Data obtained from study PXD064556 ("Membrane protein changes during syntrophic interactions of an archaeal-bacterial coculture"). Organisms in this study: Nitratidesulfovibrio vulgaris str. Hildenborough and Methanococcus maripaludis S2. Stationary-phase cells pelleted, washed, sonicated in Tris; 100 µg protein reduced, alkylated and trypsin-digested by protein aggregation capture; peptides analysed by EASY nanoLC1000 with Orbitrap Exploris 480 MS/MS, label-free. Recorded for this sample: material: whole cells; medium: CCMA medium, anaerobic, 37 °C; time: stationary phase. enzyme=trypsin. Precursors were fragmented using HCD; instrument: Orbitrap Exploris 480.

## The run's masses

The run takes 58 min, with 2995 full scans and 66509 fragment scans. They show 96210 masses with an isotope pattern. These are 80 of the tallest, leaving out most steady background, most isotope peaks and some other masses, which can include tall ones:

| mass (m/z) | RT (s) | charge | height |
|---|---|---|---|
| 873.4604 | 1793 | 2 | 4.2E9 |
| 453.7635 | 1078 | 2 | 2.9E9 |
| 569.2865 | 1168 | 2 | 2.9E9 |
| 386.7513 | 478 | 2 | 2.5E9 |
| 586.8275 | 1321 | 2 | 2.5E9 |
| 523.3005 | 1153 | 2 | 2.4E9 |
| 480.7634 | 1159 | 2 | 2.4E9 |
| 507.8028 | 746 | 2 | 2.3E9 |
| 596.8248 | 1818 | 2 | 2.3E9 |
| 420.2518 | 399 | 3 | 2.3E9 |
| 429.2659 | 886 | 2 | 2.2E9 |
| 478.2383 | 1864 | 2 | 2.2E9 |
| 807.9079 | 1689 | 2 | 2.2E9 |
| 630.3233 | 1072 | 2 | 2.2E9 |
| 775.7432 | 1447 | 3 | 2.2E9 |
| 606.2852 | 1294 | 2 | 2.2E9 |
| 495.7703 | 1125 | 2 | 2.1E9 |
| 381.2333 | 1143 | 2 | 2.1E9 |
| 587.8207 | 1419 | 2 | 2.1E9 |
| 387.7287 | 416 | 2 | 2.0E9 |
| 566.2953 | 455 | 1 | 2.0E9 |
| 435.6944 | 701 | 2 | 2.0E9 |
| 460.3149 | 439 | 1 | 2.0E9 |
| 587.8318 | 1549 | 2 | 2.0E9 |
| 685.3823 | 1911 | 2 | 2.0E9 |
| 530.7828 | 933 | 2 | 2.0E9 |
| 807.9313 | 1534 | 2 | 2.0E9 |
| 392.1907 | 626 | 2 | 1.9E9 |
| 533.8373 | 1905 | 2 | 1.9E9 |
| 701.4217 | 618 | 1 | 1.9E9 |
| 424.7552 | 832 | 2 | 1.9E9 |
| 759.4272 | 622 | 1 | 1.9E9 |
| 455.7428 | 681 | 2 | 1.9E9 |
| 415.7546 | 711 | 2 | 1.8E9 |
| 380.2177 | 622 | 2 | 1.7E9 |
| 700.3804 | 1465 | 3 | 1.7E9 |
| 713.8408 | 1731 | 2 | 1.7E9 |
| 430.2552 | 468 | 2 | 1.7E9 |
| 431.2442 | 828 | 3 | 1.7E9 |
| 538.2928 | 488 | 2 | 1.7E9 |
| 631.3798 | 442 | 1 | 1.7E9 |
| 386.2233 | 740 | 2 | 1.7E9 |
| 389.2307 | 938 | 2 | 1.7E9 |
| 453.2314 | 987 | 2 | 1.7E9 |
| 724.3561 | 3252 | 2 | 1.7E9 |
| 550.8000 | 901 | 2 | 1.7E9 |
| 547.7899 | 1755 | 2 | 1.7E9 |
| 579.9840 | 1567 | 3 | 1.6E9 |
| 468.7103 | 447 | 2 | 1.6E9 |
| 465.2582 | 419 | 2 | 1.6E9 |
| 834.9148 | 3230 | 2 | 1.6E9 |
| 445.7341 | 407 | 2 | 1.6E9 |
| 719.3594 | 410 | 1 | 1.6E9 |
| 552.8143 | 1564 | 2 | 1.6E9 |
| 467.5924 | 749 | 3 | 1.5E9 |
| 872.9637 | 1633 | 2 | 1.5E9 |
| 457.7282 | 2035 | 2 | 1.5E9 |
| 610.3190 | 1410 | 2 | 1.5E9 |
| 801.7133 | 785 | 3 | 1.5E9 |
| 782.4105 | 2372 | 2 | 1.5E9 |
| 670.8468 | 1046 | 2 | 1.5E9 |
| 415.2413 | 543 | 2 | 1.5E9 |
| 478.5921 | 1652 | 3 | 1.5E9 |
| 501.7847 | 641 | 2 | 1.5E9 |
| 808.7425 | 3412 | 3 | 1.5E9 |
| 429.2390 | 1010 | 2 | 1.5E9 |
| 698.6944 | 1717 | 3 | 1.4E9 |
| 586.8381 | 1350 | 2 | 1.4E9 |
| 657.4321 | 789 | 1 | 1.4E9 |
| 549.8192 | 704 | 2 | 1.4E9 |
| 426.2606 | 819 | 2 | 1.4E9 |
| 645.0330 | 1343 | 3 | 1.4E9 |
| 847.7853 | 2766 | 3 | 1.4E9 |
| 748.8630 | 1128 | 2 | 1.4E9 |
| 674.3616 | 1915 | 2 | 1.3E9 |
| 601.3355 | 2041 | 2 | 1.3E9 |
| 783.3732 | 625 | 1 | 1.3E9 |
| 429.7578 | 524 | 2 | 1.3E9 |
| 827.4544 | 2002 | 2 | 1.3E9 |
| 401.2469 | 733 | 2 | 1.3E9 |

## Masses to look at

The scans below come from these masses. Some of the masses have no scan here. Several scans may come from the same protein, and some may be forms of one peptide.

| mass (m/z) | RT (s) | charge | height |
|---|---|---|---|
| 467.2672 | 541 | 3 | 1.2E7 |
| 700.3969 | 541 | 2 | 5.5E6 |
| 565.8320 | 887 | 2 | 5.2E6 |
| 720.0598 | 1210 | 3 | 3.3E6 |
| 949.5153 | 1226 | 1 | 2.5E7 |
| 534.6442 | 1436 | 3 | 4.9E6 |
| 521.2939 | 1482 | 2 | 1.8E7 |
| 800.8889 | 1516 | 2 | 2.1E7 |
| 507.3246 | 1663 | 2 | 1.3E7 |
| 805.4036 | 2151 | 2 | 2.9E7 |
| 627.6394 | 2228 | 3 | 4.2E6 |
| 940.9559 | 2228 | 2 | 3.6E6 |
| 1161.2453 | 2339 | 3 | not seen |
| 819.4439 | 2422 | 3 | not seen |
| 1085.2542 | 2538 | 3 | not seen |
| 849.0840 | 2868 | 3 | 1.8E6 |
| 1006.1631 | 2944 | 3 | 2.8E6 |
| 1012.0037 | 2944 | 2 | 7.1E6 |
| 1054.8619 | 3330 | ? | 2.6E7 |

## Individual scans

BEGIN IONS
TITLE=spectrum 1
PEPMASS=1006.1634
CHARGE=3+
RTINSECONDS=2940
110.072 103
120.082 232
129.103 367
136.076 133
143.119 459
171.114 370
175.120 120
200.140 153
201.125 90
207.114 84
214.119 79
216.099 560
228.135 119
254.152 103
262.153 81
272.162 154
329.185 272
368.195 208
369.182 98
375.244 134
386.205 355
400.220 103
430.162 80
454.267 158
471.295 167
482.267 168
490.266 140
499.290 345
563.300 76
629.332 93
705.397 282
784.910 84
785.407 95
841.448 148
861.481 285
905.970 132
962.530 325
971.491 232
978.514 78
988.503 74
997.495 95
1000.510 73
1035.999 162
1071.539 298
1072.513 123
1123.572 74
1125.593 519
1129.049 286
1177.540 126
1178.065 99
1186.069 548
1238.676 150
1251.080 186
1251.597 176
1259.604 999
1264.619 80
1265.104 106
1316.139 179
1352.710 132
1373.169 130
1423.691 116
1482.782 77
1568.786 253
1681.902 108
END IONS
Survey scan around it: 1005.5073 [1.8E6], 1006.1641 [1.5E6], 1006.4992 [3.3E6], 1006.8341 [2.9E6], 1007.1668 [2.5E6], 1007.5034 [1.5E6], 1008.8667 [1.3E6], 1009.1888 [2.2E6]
Rank 1: AVTNIFNDAEMEISENIYTGVSKDISR
Confidence in the match: 0.99
From: UPF0201 protein MMP1071 (MMP1071, Q6LYC0, Methanococcus maripaludis)
Labelled peaks: immonium F = 120.082, immonium Y = 136.076, a2 = 143.119, b2 = 171.114, y1 = 175.120, NI-CO internal = 200.140, VT internal = 201.125, TN internal = 216.099, NI internal = 228.135, b3-H2O = 254.152, y2 = 262.153, b3 = 272.162, TNI internal = 329.185, b4-H2O = 368.195, b4-NH3 = 369.182, y3 = 375.244, b4 = 386.205, NDAE internal = 430.162, a5 = 471.295, b5-NH3 = 482.267, y4 = 490.266, b5 = 499.290, y10^2 = 563.300, b6-NH3 = 629.332, y6 = 705.397, y14^2 = 784.910, y14^2 13C = 785.407, y15^2 = 841.448, y8 = 861.481, y16^2 = 905.970, y9 = 962.530, y17^2 = 971.491, y18^2 = 1035.999, y19^2 = 1071.539, y10 = 1125.593, y20^2 = 1129.049, y21-NH3^2 = 1177.540, y21^2 = 1186.069, y11 = 1238.676, y22-NH3^2 = 1251.080, y22^2 = 1259.604, y23^2 = 1316.139, y12 = 1352.710, y24^2 = 1373.169, y25^2 = 1423.691, y14 = 1568.786, y15 = 1681.902

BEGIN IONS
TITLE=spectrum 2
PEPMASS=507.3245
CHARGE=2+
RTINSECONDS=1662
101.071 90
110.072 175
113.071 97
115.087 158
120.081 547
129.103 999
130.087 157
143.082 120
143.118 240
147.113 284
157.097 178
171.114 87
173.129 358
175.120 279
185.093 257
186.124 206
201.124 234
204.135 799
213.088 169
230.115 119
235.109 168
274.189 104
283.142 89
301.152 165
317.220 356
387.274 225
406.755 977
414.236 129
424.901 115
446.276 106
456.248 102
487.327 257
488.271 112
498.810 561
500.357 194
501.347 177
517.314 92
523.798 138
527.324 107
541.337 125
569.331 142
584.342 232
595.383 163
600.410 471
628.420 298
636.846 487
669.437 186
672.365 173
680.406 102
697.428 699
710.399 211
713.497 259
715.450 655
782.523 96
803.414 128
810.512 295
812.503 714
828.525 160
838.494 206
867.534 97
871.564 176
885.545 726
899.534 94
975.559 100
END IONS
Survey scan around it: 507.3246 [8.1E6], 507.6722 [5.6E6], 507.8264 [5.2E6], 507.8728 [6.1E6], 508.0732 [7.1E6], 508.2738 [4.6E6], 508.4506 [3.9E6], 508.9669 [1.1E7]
Rank 1: KGDILGIIGK
Confidence in the match: 0.99
From: ATP/GTP-binding site motif A (P-loop):ABC transporter:AAA ATPase (MMP1630, Q6LWS6, Methanococcus maripaludis)
Labelled peaks: y1-H2O = 129.103, y1-NH3 = 130.087, y1 = 147.113, b2 = 186.124, y2 = 204.135, b3-H2O = 283.142, b3 = 301.152, y3 = 317.220, b4 = 414.236, y5 = 487.327, parent-NH3^2 = 498.810, b5 = 527.324, b6 = 584.342, y6 = 600.410, a7 = 669.437, b7-NH3 = 680.406, b7 = 697.428, y7 = 713.497, b8 = 810.512, y8 = 828.525, b9 = 867.534, y9 = 885.545
Looks chimeric with: GLTQVVFSPDFAPEAHKDAHIVR [z=5] - b2 = 171.114, y1 = 175.120, y2 = 274.189, y3 = 387.274, y6 = 710.399, y7 = 838.494, y8 = 975.559

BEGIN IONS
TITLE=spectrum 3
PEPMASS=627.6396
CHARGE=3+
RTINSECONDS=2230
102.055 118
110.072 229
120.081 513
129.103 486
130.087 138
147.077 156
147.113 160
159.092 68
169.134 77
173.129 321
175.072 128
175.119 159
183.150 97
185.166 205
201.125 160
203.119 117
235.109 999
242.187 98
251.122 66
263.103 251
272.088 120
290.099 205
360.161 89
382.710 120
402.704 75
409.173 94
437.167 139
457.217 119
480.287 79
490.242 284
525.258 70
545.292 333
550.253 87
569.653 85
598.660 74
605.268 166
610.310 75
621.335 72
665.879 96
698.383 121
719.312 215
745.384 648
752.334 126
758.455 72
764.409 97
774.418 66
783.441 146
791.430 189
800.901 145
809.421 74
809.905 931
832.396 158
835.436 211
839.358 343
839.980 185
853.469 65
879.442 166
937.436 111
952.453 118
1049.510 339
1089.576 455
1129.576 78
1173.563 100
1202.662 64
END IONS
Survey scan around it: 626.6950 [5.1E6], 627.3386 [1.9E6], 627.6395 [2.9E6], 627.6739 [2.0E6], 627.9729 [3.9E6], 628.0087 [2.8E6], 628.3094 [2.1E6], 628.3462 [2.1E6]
Rank 1: DFEGNRIPLSFDWER
Confidence in the match: 0.99
From: Probable minor pilin MMP0601 (MMP0601, Q6LZM3, Methanococcus maripaludis)
Labelled peaks: immonium E = 102.055, immonium F = 120.081, immonium W = 159.092, LS-CO internal = 173.129, y1 = 175.119, LS internal = 201.125, a2 = 235.109, b2 = 263.103, b6^2 = 360.161, EGNR internal = 457.217, y3 = 490.242, y8^2 = 525.258, y4 = 605.268, b6 = 719.312, y12^2 = 745.384, y5 = 752.334, y13-H2O^2 = 800.901, y13^2 = 809.905, b7 = 832.396, y7 = 952.453, y8 = 1049.510, b10 = 1129.576

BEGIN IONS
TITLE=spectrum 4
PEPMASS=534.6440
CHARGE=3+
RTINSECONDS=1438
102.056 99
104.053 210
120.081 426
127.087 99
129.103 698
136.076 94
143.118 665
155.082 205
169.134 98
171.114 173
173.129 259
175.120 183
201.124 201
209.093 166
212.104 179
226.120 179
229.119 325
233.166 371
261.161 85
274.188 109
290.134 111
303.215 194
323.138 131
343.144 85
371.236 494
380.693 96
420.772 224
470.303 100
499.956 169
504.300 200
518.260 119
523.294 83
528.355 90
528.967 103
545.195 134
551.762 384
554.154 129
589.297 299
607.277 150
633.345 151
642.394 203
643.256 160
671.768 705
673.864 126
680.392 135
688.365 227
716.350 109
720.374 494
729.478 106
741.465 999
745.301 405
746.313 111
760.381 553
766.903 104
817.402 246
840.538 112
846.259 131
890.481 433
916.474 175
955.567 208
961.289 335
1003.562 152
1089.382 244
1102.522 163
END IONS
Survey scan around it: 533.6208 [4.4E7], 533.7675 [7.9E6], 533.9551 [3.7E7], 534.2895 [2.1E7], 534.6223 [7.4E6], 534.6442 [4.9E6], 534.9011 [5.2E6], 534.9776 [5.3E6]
Rank 1: NKLDKIGISEMVVR
Confidence in the match: 0.99
From: ATP/GTP-binding site motif A (P-loop):ABC transporter:AAA ATPase (MMP1630, Q6LWS6, Methanococcus maripaludis)
Labelled peaks: immonium E = 102.056, immonium M = 104.053, y1 = 175.120, b2-NH3 = 226.120, y2 = 274.188, y4 = 504.300, parent-NH3^3 = 528.967, y5 = 633.345, y12^2 = 680.392, y6 = 720.374, y8 = 890.481, y9 = 1003.562
Looks chimeric with: AGEAGRGFAVVADEVR [z=3] - y4 = 518.260, y5 = 589.297, y6 = 688.365, b9 = 817.402

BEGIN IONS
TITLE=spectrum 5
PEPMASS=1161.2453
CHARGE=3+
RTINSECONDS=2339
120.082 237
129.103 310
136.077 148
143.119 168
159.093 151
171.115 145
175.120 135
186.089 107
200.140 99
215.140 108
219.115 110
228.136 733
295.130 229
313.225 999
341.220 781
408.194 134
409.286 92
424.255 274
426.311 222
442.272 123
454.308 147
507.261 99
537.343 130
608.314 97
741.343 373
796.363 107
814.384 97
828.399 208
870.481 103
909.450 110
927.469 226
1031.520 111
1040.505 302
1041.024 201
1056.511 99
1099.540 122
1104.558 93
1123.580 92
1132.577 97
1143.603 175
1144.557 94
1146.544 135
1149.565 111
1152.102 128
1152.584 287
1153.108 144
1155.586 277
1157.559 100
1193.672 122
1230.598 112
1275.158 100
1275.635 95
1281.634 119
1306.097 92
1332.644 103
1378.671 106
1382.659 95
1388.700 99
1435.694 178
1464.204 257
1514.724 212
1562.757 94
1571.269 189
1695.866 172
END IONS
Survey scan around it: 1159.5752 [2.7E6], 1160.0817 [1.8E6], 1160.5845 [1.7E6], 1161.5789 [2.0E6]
Rank 1: IGGILTGDYYTLEIDEKTSSNKYNNVNIAFE
Confidence in the match: 0.90
From: Probable minor pilin MMP0601 (MMP0601, Q6LZM3, Methanococcus maripaludis)
Labelled peaks: immonium F = 120.082, immonium Y = 136.077, a2 = 143.119, b2 = 171.115, a3 = 200.140, b3 = 228.136, y2 = 295.130, a4 = 313.225, b4 = 341.220, a5 = 426.311, b5 = 454.308, b6-H2O = 537.343, y19-NH3^2 = 1099.540, y20-H2O^2 = 1155.586, b23^2 = 1281.634, y24^2 = 1435.694, y25^2 = 1464.204, y26^2 = 1514.724, y27-NH3^2 = 1562.757, y27^2 = 1571.269

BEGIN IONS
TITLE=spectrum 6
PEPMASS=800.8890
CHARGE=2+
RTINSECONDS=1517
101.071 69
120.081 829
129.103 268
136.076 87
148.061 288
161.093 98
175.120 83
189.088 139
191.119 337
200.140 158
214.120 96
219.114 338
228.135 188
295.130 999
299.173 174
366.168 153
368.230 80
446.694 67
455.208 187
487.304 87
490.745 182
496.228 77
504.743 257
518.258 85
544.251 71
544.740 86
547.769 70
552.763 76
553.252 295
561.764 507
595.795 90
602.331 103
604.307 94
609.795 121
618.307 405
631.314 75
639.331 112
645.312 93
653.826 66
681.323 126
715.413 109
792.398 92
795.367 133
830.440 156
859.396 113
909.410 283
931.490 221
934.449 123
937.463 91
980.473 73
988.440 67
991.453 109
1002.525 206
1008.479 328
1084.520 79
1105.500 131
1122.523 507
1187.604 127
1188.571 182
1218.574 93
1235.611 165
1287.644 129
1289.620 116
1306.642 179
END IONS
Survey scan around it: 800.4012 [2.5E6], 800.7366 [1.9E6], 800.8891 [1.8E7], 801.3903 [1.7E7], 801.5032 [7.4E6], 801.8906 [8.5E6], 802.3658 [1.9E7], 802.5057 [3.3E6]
Rank 1: TSSNKYNNVNIAFE
Confidence in the match: 0.99
From: Probable minor pilin MMP0601 (MMP0601, Q6LZM3, Methanococcus maripaludis)
Labelled peaks: immonium F = 120.081, immonium Y = 136.076, y1 = 148.061, a2 = 161.093, b2 = 189.088, AF-CO internal = 191.119, NI-CO internal = 200.140, NV internal = 214.120, AF internal = 219.114, NI internal = 228.135, y2 = 295.130, NIA internal = 299.173, y3 = 366.168, b8-NH3^2 = 446.694, b8^2 = 455.208, b9-NH3^2 = 496.228, b9^2 = 504.743, b5 = 518.258, b10-H2O^2 = 552.763, b10-NH3^2 = 553.252, b10^2 = 561.764, b11-NH3^2 = 609.795, b11^2 = 618.307, b12-NH3^2 = 645.312, b12^2 = 653.826, b6 = 681.323, b7 = 795.367, b8 = 909.410, b9-NH3 = 991.453, b9 = 1008.479, b10-NH3 = 1105.500, b10 = 1122.523, b11-NH3 = 1218.574, b11 = 1235.611, b12-NH3 = 1289.620, b12 = 1306.642

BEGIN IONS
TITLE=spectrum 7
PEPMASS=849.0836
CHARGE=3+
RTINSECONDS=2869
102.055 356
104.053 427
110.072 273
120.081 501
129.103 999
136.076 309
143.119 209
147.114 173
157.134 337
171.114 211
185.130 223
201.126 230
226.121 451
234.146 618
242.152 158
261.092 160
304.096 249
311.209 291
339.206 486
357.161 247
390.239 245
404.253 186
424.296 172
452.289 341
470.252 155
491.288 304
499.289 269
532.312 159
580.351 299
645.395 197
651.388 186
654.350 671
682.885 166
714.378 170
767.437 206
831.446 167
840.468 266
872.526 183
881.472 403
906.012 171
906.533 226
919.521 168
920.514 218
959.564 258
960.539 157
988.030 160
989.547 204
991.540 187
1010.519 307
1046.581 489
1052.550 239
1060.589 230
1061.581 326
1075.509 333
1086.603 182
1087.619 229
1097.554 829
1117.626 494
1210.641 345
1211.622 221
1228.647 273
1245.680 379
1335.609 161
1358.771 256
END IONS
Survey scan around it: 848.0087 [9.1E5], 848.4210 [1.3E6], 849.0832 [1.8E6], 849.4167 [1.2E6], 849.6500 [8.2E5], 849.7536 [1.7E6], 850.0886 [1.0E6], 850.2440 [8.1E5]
Against scan 1, this peptide measures about 471.24 Da lighter. The peaks in common include scan 1's b2 and b5. Shifted by that mass: that scan's y8 to 390.239 (y4 here), y9 to 491.288 (y5 here), y10 to 654.350 (y6 here), y11 to 767.437 (y7 here), y12 to 881.472 (y8 here).
Rank 1: AVTNIFNDAEMEISENIYTGVSK
Confidence in the match: 0.99
From: UPF0201 protein MMP1071 (MMP1071, Q6LYC0, Methanococcus maripaludis)
Labelled peaks: immonium E = 102.055, immonium M = 104.053, immonium F = 120.081, y1-H2O = 129.103, immonium Y = 136.076, a2 = 143.119, y1 = 147.114, b2 = 171.114, y2 = 234.146, y4 = 390.239, y5 = 491.288, b5 = 499.289, y6 = 654.350, y7 = 767.437, y8 = 881.472, y9 = 1010.519, b10 = 1075.509, y10 = 1097.554, y11 = 1210.641, b12 = 1335.609

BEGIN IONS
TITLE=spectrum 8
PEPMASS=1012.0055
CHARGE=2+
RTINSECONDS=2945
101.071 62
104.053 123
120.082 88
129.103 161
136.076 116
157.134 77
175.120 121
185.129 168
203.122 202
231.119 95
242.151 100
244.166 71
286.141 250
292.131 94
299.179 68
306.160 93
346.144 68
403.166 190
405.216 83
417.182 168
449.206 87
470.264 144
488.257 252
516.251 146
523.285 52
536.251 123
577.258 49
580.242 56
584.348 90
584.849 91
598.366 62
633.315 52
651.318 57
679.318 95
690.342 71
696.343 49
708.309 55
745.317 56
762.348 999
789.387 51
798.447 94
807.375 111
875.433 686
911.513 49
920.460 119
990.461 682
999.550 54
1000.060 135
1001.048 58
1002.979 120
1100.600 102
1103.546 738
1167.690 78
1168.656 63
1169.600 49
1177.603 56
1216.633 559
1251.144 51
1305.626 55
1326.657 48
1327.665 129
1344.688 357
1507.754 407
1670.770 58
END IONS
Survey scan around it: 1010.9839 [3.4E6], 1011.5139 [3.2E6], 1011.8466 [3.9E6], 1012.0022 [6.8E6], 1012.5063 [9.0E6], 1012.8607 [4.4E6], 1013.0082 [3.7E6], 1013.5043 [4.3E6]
Rank 1: MVDGLYQLLDLPETEMR
Confidence in the match: 0.99
From: ATP/GTP-binding site motif A (P-loop):ABC transporter:AAA ATPase (MMP1630, Q6LWS6, Methanococcus maripaludis)
Labelled peaks: immonium Q = 101.071, immonium M = 104.053, immonium Y = 136.076, y1 = 175.120, a2 = 203.122, b2 = 231.119, QL internal = 242.151, DGL internal = 286.141, YQ internal = 292.131, y2 = 306.160, b3 = 346.144, b4 = 403.166, LYQ internal = 405.216, DGLY internal = 449.206, QLLD internal = 470.264, a5 = 488.257, b5 = 516.251, y4 = 536.251, a6 = 651.318, b6 = 679.318, y6-NH3 = 745.317, y6 = 762.348, b7 = 807.375, y7 = 875.433, b8 = 920.460, y8 = 990.461, y9 = 1103.546, y10 = 1216.633, y11-NH3 = 1327.665, y11 = 1344.688, y12 = 1507.754

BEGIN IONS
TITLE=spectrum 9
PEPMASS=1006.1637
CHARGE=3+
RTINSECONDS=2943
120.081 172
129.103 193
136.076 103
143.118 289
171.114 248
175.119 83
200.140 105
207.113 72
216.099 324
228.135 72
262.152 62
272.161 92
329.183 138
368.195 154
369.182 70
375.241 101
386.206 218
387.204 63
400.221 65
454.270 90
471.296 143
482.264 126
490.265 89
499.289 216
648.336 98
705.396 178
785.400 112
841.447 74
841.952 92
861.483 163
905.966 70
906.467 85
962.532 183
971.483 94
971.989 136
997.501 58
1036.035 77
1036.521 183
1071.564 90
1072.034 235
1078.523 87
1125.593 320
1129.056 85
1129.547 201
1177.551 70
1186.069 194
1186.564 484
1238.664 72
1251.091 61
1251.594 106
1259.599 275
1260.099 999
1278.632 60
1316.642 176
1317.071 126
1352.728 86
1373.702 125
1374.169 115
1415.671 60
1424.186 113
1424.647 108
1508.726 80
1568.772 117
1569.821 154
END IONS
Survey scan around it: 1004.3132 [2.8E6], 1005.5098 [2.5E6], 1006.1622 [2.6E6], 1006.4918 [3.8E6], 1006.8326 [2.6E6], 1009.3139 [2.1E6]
Same precursor as scan 1 and at about the same time. The peaks in common include scan 1's y11, y12, y15^2, y16^2, y17^2, y20^2, y21^2 and y22^2.
Rank 1: AVTNIFNDAEMEISENIYTGVSKDISR
Confidence in the match: 0.99
From: UPF0201 protein MMP1071 (MMP1071, Q6LYC0, Methanococcus maripaludis)
Labelled peaks: immonium F = 120.081, immonium Y = 136.076, a2 = 143.118, b2 = 171.114, y1 = 175.119, NI-CO internal = 200.140, TN internal = 216.099, NI internal = 228.135, y2 = 262.152, b3 = 272.161, TNI internal = 329.183, b4-H2O = 368.195, b4-NH3 = 369.182, y3 = 375.241, b4 = 386.206, a5 = 471.296, b5-NH3 = 482.264, y4 = 490.265, b5 = 499.289, y6 = 705.396, y15^2 = 841.447, y15^2 13C = 841.952, y8 = 861.483, y16^2 = 905.966, y16^2 13C = 906.467, y9 = 962.532, y17^2 = 971.483, y17^2 13C = 971.989, y10 = 1125.593, y20^2 = 1129.056, y21-NH3^2 = 1177.551, y21^2 = 1186.069, y21^2 13C = 1186.564, y11 = 1238.664, y22-NH3^2 = 1251.091, y22-NH3^2 13C = 1251.594, y22^2 = 1259.599, y12 = 1352.728

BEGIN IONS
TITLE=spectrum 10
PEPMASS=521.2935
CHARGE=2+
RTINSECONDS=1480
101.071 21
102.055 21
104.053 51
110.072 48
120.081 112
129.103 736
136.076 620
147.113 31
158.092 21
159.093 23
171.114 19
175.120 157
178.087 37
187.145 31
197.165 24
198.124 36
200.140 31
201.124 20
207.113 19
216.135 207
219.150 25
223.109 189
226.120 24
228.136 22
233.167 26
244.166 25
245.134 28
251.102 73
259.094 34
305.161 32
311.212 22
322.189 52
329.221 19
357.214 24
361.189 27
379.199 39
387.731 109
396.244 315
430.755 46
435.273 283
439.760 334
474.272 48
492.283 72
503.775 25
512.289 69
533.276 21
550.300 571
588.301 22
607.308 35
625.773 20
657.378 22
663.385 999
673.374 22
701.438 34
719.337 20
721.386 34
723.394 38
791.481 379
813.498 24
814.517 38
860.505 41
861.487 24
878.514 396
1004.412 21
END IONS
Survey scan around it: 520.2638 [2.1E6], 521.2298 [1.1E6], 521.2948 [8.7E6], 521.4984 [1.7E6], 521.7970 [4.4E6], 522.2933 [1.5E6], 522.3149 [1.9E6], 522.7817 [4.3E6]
Rank 1: YSKLDLFR
Confidence in the match: 0.99
From: Probable minor pilin MMP0601 (MMP0601, Q6LZM3, Methanococcus maripaludis)
Labelled peaks: immonium F = 120.081, immonium Y = 136.076, y1-NH3 = 158.092, y1 = 175.120, SK-H2O internal = 198.124, SK internal = 216.135, a2 = 223.109, b2 = 251.102, y2-NH3 = 305.161, SKL-H2O internal = 311.212, y2 = 322.189, SKL internal = 329.221, KLD internal = 357.214, b3-H2O = 361.189, b3 = 379.199, y6-NH3^2 = 387.731, y6^2 = 396.244, y7-H2O^2 = 430.755, y3 = 435.273, y7^2 = 439.760, b4-H2O = 474.272, b4 = 492.283, parent-H2O^2 = 512.289, y4-NH3 = 533.276, y4 = 550.300, b5 = 607.308, y5 = 663.385, y6 = 791.481, y7-H2O = 860.505, y7-NH3 = 861.487, y7 = 878.514

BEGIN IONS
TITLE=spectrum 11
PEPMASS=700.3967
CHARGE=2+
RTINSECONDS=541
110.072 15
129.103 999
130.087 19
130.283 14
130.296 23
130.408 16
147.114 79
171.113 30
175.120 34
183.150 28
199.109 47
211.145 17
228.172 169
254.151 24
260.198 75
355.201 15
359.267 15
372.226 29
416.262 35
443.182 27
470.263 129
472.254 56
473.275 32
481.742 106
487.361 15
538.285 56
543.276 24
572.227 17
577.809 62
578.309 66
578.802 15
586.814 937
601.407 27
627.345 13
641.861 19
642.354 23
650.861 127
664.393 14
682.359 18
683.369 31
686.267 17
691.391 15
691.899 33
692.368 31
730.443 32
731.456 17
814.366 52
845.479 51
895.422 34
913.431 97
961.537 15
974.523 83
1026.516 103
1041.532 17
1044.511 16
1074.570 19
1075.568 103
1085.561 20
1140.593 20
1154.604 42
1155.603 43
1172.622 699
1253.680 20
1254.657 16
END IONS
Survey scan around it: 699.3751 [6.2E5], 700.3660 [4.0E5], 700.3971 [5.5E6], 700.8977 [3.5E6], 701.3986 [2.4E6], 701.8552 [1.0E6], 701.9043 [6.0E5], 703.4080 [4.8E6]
Rank 1: VKPTEDENKVLK
Confidence in the match: 0.99
From: UPF0201 protein MMP1071 (MMP1071, Q6LYC0, Methanococcus maripaludis)
Labelled peaks: y1-H2O = 129.103, y1-NH3 = 130.087, y1 = 147.114, PT-CO internal = 171.113, PT internal = 199.109, b2-NH3 = 211.145, b2 = 228.172, y2 = 260.198, y3 = 359.267, PTED internal = 443.182, y4 = 487.361, y9^2 = 538.285, PTEDE internal = 572.227, y10-H2O^2 = 577.809, y10-H2O^2 13C = 578.309, y10^2 = 586.814, y5 = 601.407, b11^2 = 627.345, y11-H2O^2 = 641.861, y11-NH3^2 = 642.354, y11^2 = 650.861, PTEDEN internal = 686.267, parent-H2O^2 = 691.391, y6 = 730.443, y7 = 845.479, b8-H2O = 895.422, b8 = 913.431, y8 = 974.523, b9 = 1041.532, y9 = 1075.568, b10 = 1140.593, y10-H2O = 1154.604, y10-NH3 = 1155.603, y10 = 1172.622, b11 = 1253.680

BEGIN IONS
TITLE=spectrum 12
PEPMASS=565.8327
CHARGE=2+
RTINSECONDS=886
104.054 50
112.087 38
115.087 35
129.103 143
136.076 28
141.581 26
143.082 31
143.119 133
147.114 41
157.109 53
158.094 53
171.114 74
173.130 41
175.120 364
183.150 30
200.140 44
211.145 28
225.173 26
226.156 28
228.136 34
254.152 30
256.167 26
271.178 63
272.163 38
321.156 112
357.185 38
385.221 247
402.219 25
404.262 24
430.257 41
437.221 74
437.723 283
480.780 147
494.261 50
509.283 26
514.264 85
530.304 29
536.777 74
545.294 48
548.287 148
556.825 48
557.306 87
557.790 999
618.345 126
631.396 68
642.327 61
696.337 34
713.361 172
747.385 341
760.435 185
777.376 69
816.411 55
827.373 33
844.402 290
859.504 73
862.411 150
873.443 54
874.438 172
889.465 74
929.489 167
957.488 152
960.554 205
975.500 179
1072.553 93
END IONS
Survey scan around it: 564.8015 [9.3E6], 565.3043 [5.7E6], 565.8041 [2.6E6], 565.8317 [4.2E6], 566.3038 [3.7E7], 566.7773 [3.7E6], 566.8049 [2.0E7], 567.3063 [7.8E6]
Rank 1: AVTVENLTKR
Confidence in the match: 0.99
From: ATP/GTP-binding site motif A (P-loop):ABC transporter:AAA ATPase (MMP1630, Q6LWS6, Methanococcus maripaludis)
Labelled peaks: immonium R-NH3 = 112.087, a2 = 143.119, y1-H2O = 157.109, y1-NH3 = 158.094, b2 = 171.114, y1 = 175.120, b3-H2O = 254.152, b3 = 272.163, y3 = 404.262, y7^2 = 430.257, y8^2 = 480.780, parent-H2O^2 = 556.825, y5 = 631.396, y6 = 760.435, y7 = 859.504, y8 = 960.554
Looks chimeric with: RIDEGAAMIR [z=2] - b3 = 385.221, b4 = 514.264, y6 = 618.345, b6 = 642.327, b7 = 713.361, y7 = 747.385, b8 = 844.402, y8 = 862.411, b9 = 957.488, y9 = 975.500

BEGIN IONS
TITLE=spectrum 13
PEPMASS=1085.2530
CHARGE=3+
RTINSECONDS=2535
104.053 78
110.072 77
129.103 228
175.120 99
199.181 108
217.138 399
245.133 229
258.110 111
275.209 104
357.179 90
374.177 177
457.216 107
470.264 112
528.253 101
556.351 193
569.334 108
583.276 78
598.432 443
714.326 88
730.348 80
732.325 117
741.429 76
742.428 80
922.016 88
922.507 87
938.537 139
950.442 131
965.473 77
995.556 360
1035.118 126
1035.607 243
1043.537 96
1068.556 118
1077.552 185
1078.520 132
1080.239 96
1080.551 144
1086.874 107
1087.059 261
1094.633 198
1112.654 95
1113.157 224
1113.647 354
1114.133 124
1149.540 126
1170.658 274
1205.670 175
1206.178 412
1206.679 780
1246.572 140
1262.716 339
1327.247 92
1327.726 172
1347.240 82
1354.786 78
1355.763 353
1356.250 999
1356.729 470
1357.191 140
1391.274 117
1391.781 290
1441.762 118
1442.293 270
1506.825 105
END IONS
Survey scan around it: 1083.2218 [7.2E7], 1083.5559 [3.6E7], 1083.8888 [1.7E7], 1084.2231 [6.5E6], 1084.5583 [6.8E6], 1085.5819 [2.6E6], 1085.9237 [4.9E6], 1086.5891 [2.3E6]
Rank 1: not identified

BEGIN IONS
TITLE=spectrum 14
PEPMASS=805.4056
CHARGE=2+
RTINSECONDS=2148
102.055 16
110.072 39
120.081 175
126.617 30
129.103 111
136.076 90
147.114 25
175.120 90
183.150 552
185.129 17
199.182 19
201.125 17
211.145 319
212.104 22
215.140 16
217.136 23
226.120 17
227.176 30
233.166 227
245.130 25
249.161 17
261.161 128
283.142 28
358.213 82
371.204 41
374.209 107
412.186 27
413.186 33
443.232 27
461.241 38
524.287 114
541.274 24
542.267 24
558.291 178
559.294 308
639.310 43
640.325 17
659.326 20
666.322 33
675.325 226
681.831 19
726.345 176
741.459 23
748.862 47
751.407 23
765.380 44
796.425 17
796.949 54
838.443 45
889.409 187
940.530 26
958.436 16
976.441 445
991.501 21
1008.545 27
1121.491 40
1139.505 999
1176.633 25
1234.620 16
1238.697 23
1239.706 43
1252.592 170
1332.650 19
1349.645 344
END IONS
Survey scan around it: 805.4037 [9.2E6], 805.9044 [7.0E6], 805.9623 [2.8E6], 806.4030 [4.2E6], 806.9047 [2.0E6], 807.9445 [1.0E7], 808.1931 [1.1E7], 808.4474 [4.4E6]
Rank 1: IFPIYSYSDTTFR
Confidence in the match: 0.99
From: Probable minor pilin MMP0601 (MMP0601, Q6LZM3, Methanococcus maripaludis)
Labelled peaks: immonium F = 120.081, immonium Y = 136.076, y1 = 175.120, PI-CO internal = 183.150, PI internal = 211.145, FP-CO internal = 217.136, a2 = 233.166, FP internal = 245.130, b2 = 261.161, b3 = 358.213, PIY internal = 374.209, PIYS internal = 461.241, y4 = 524.287, y5 = 639.310, y11-H2O^2 = 666.322, y11^2 = 675.325, y6 = 726.345, y12^2 = 748.862, y7 = 889.409, y8-H2O = 958.436, y8 = 976.441, y9-H2O = 1121.491, y9 = 1139.505, y10 = 1252.592, y11 = 1349.645

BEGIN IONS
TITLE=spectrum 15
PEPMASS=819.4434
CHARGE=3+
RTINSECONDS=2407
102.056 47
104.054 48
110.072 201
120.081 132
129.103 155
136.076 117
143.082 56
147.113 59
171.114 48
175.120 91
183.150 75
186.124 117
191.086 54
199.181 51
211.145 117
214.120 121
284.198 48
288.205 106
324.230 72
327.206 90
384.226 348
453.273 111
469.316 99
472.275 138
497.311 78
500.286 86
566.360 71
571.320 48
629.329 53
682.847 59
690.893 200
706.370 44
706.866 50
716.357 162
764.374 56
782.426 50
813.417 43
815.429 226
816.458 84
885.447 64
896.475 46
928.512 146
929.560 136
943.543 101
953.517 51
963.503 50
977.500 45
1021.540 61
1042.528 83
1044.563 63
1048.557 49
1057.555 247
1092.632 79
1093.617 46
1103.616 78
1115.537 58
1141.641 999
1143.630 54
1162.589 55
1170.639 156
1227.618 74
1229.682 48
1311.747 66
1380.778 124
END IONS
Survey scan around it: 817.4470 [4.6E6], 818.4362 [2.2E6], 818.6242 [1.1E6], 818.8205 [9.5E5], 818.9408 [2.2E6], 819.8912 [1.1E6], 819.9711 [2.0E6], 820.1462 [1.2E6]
Rank 1: IGIMHQEFSLAHYLTVNELLK
Confidence in the match: 0.90
From: ATP/GTP-binding site motif A (P-loop):ABC transporter:AAA ATPase (MMP1630, Q6LWS6, Methanococcus maripaludis)
Labelled peaks: immonium E = 102.056, immonium M = 104.054, immonium H = 110.072, immonium F = 120.081, y1-H2O = 129.103, immonium Y = 136.076, y1 = 147.113, b2 = 171.114, b3 = 284.198, b12^2 = 682.847, b13^2 = 764.374, y8 = 929.560, y17^2 = 1021.540, b18^2 = 1042.528, y9 = 1092.632, b11 = 1227.618, y10 = 1229.682

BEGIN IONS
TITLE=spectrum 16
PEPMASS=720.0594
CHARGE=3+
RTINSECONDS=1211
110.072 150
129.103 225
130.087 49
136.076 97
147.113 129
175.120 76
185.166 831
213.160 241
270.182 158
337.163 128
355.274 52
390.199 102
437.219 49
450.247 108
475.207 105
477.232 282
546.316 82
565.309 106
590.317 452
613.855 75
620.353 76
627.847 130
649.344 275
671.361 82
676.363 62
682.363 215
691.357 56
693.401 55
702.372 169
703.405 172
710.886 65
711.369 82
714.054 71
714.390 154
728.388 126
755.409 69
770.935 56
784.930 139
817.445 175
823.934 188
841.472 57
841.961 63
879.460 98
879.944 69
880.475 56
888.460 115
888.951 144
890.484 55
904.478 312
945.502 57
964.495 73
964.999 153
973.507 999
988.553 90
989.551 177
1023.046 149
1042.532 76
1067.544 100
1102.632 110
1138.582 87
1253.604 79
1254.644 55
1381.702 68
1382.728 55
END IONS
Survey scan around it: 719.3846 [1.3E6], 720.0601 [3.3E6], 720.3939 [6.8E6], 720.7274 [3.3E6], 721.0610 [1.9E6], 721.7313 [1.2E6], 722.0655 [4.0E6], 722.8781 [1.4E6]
Rank 1: LVGLEHKKDAYSNILSGGEK
Confidence in the match: 0.99
From: ATP/GTP-binding site motif A (P-loop):ABC transporter:AAA ATPase (MMP1630, Q6LWS6, Methanococcus maripaludis)
Labelled peaks: immonium H = 110.072, y1-H2O = 129.103, y1-NH3 = 130.087, immonium Y = 136.076, y1 = 147.113, a2 = 185.166, b2 = 213.160, b3 = 270.182, y4 = 390.199, GLEH internal = 437.219, y5 = 477.232, b10^2 = 546.316, y6 = 590.317, b11^2 = 627.847, y18^3 = 649.344, b12^2 = 671.361, y19^3 = 682.363, y13^2 = 691.357, y7 = 703.405, parent-H2O^3 = 714.054, parent-NH3^3 = 714.390, b13^2 = 728.388, y14^2 = 755.409, b14^2 = 784.930, y8 = 817.445, y15^2 = 823.934, b15^2 = 841.472, y16-H2O^2 = 879.460, y16-NH3^2 = 879.944, y16^2 = 888.460, y9 = 904.478, y18-H2O^2 = 964.495, y18-NH3^2 = 964.999, y18^2 = 973.507, y19^2 = 1023.046, y10 = 1067.544, y11 = 1138.582, y12 = 1253.604, y13 = 1381.702

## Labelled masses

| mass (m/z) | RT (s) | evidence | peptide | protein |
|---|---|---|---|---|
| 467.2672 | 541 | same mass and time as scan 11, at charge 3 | VKPTEDENKVLK | UPF0201 protein MMP1071 (Q6LYC0) |
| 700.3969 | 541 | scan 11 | VKPTEDENKVLK | UPF0201 protein MMP1071 (Q6LYC0) |
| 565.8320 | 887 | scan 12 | AVTVENLTKR | ATP/GTP-binding site motif A (P-loop):ABC transporter:AAA ATPase (Q6LWS6) |
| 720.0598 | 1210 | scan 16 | LVGLEHKKDAYSNILSGGEK | ATP/GTP-binding site motif A (P-loop):ABC transporter:AAA ATPase (Q6LWS6) |
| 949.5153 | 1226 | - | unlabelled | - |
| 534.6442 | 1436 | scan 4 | NKLDKIGISEMVVR | ATP/GTP-binding site motif A (P-loop):ABC transporter:AAA ATPase (Q6LWS6) |
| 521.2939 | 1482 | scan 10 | YSKLDLFR | MMP0601 |
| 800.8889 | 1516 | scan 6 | TSSNKYNNVNIAFE | MMP0601 |
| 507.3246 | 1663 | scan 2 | KGDILGIIGK | ATP/GTP-binding site motif A (P-loop):ABC transporter:AAA ATPase (Q6LWS6) |
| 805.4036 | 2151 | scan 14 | IFPIYSYSDTTFR | MMP0601 |
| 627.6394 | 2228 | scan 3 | DFEGNRIPLSFDWER | MMP0601 |
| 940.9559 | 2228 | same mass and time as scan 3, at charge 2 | DFEGNRIPLSFDWER | MMP0601 |
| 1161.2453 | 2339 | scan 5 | IGGILTGDYYTLEIDEKTSSNKYNNVNIAFE | MMP0601 |
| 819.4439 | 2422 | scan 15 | IGIMHQEFSLAHYLTVNELLK | ATP/GTP-binding site motif A (P-loop):ABC transporter:AAA ATPase (Q6LWS6) |
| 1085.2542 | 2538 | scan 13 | unlabelled | - |
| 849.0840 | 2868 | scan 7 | AVTNIFNDAEMEISENIYTGVSK | UPF0201 protein MMP1071 (Q6LYC0) |
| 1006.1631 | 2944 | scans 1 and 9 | AVTNIFNDAEMEISENIYTGVSKDISR | UPF0201 protein MMP1071 (Q6LYC0) |
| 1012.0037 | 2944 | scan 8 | MVDGLYQLLDLPETEMR | ATP/GTP-binding site motif A (P-loop):ABC transporter:AAA ATPase (Q6LWS6) |
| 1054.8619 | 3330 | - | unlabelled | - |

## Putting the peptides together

- Scans 1, 7, 9 and 11: 3 peptides of UPF0201 protein MMP1071 (MMP1071, Q6LYC0, Methanococcus maripaludis). These scans cover residues 9-47 of its 139 residues.
- Scans 2, 4, 8, 12, 15 and 16: 6 peptides of ATP/GTP-binding site motif A (P-loop):ABC transporter:AAA ATPase (MMP1630, Q6LWS6, Methanococcus maripaludis). These scans cover residues 2-11, 27-36, 125-144, 337-357 and 384-414 of its 549 residues.
- Scans 3, 5, 6, 10 and 14: 5 peptides of Probable minor pilin MMP0601 (MMP0601, Q6LZM3, Methanococcus maripaludis). These scans cover residues 169-183, 206-226 and 265-295 of its 295 residues.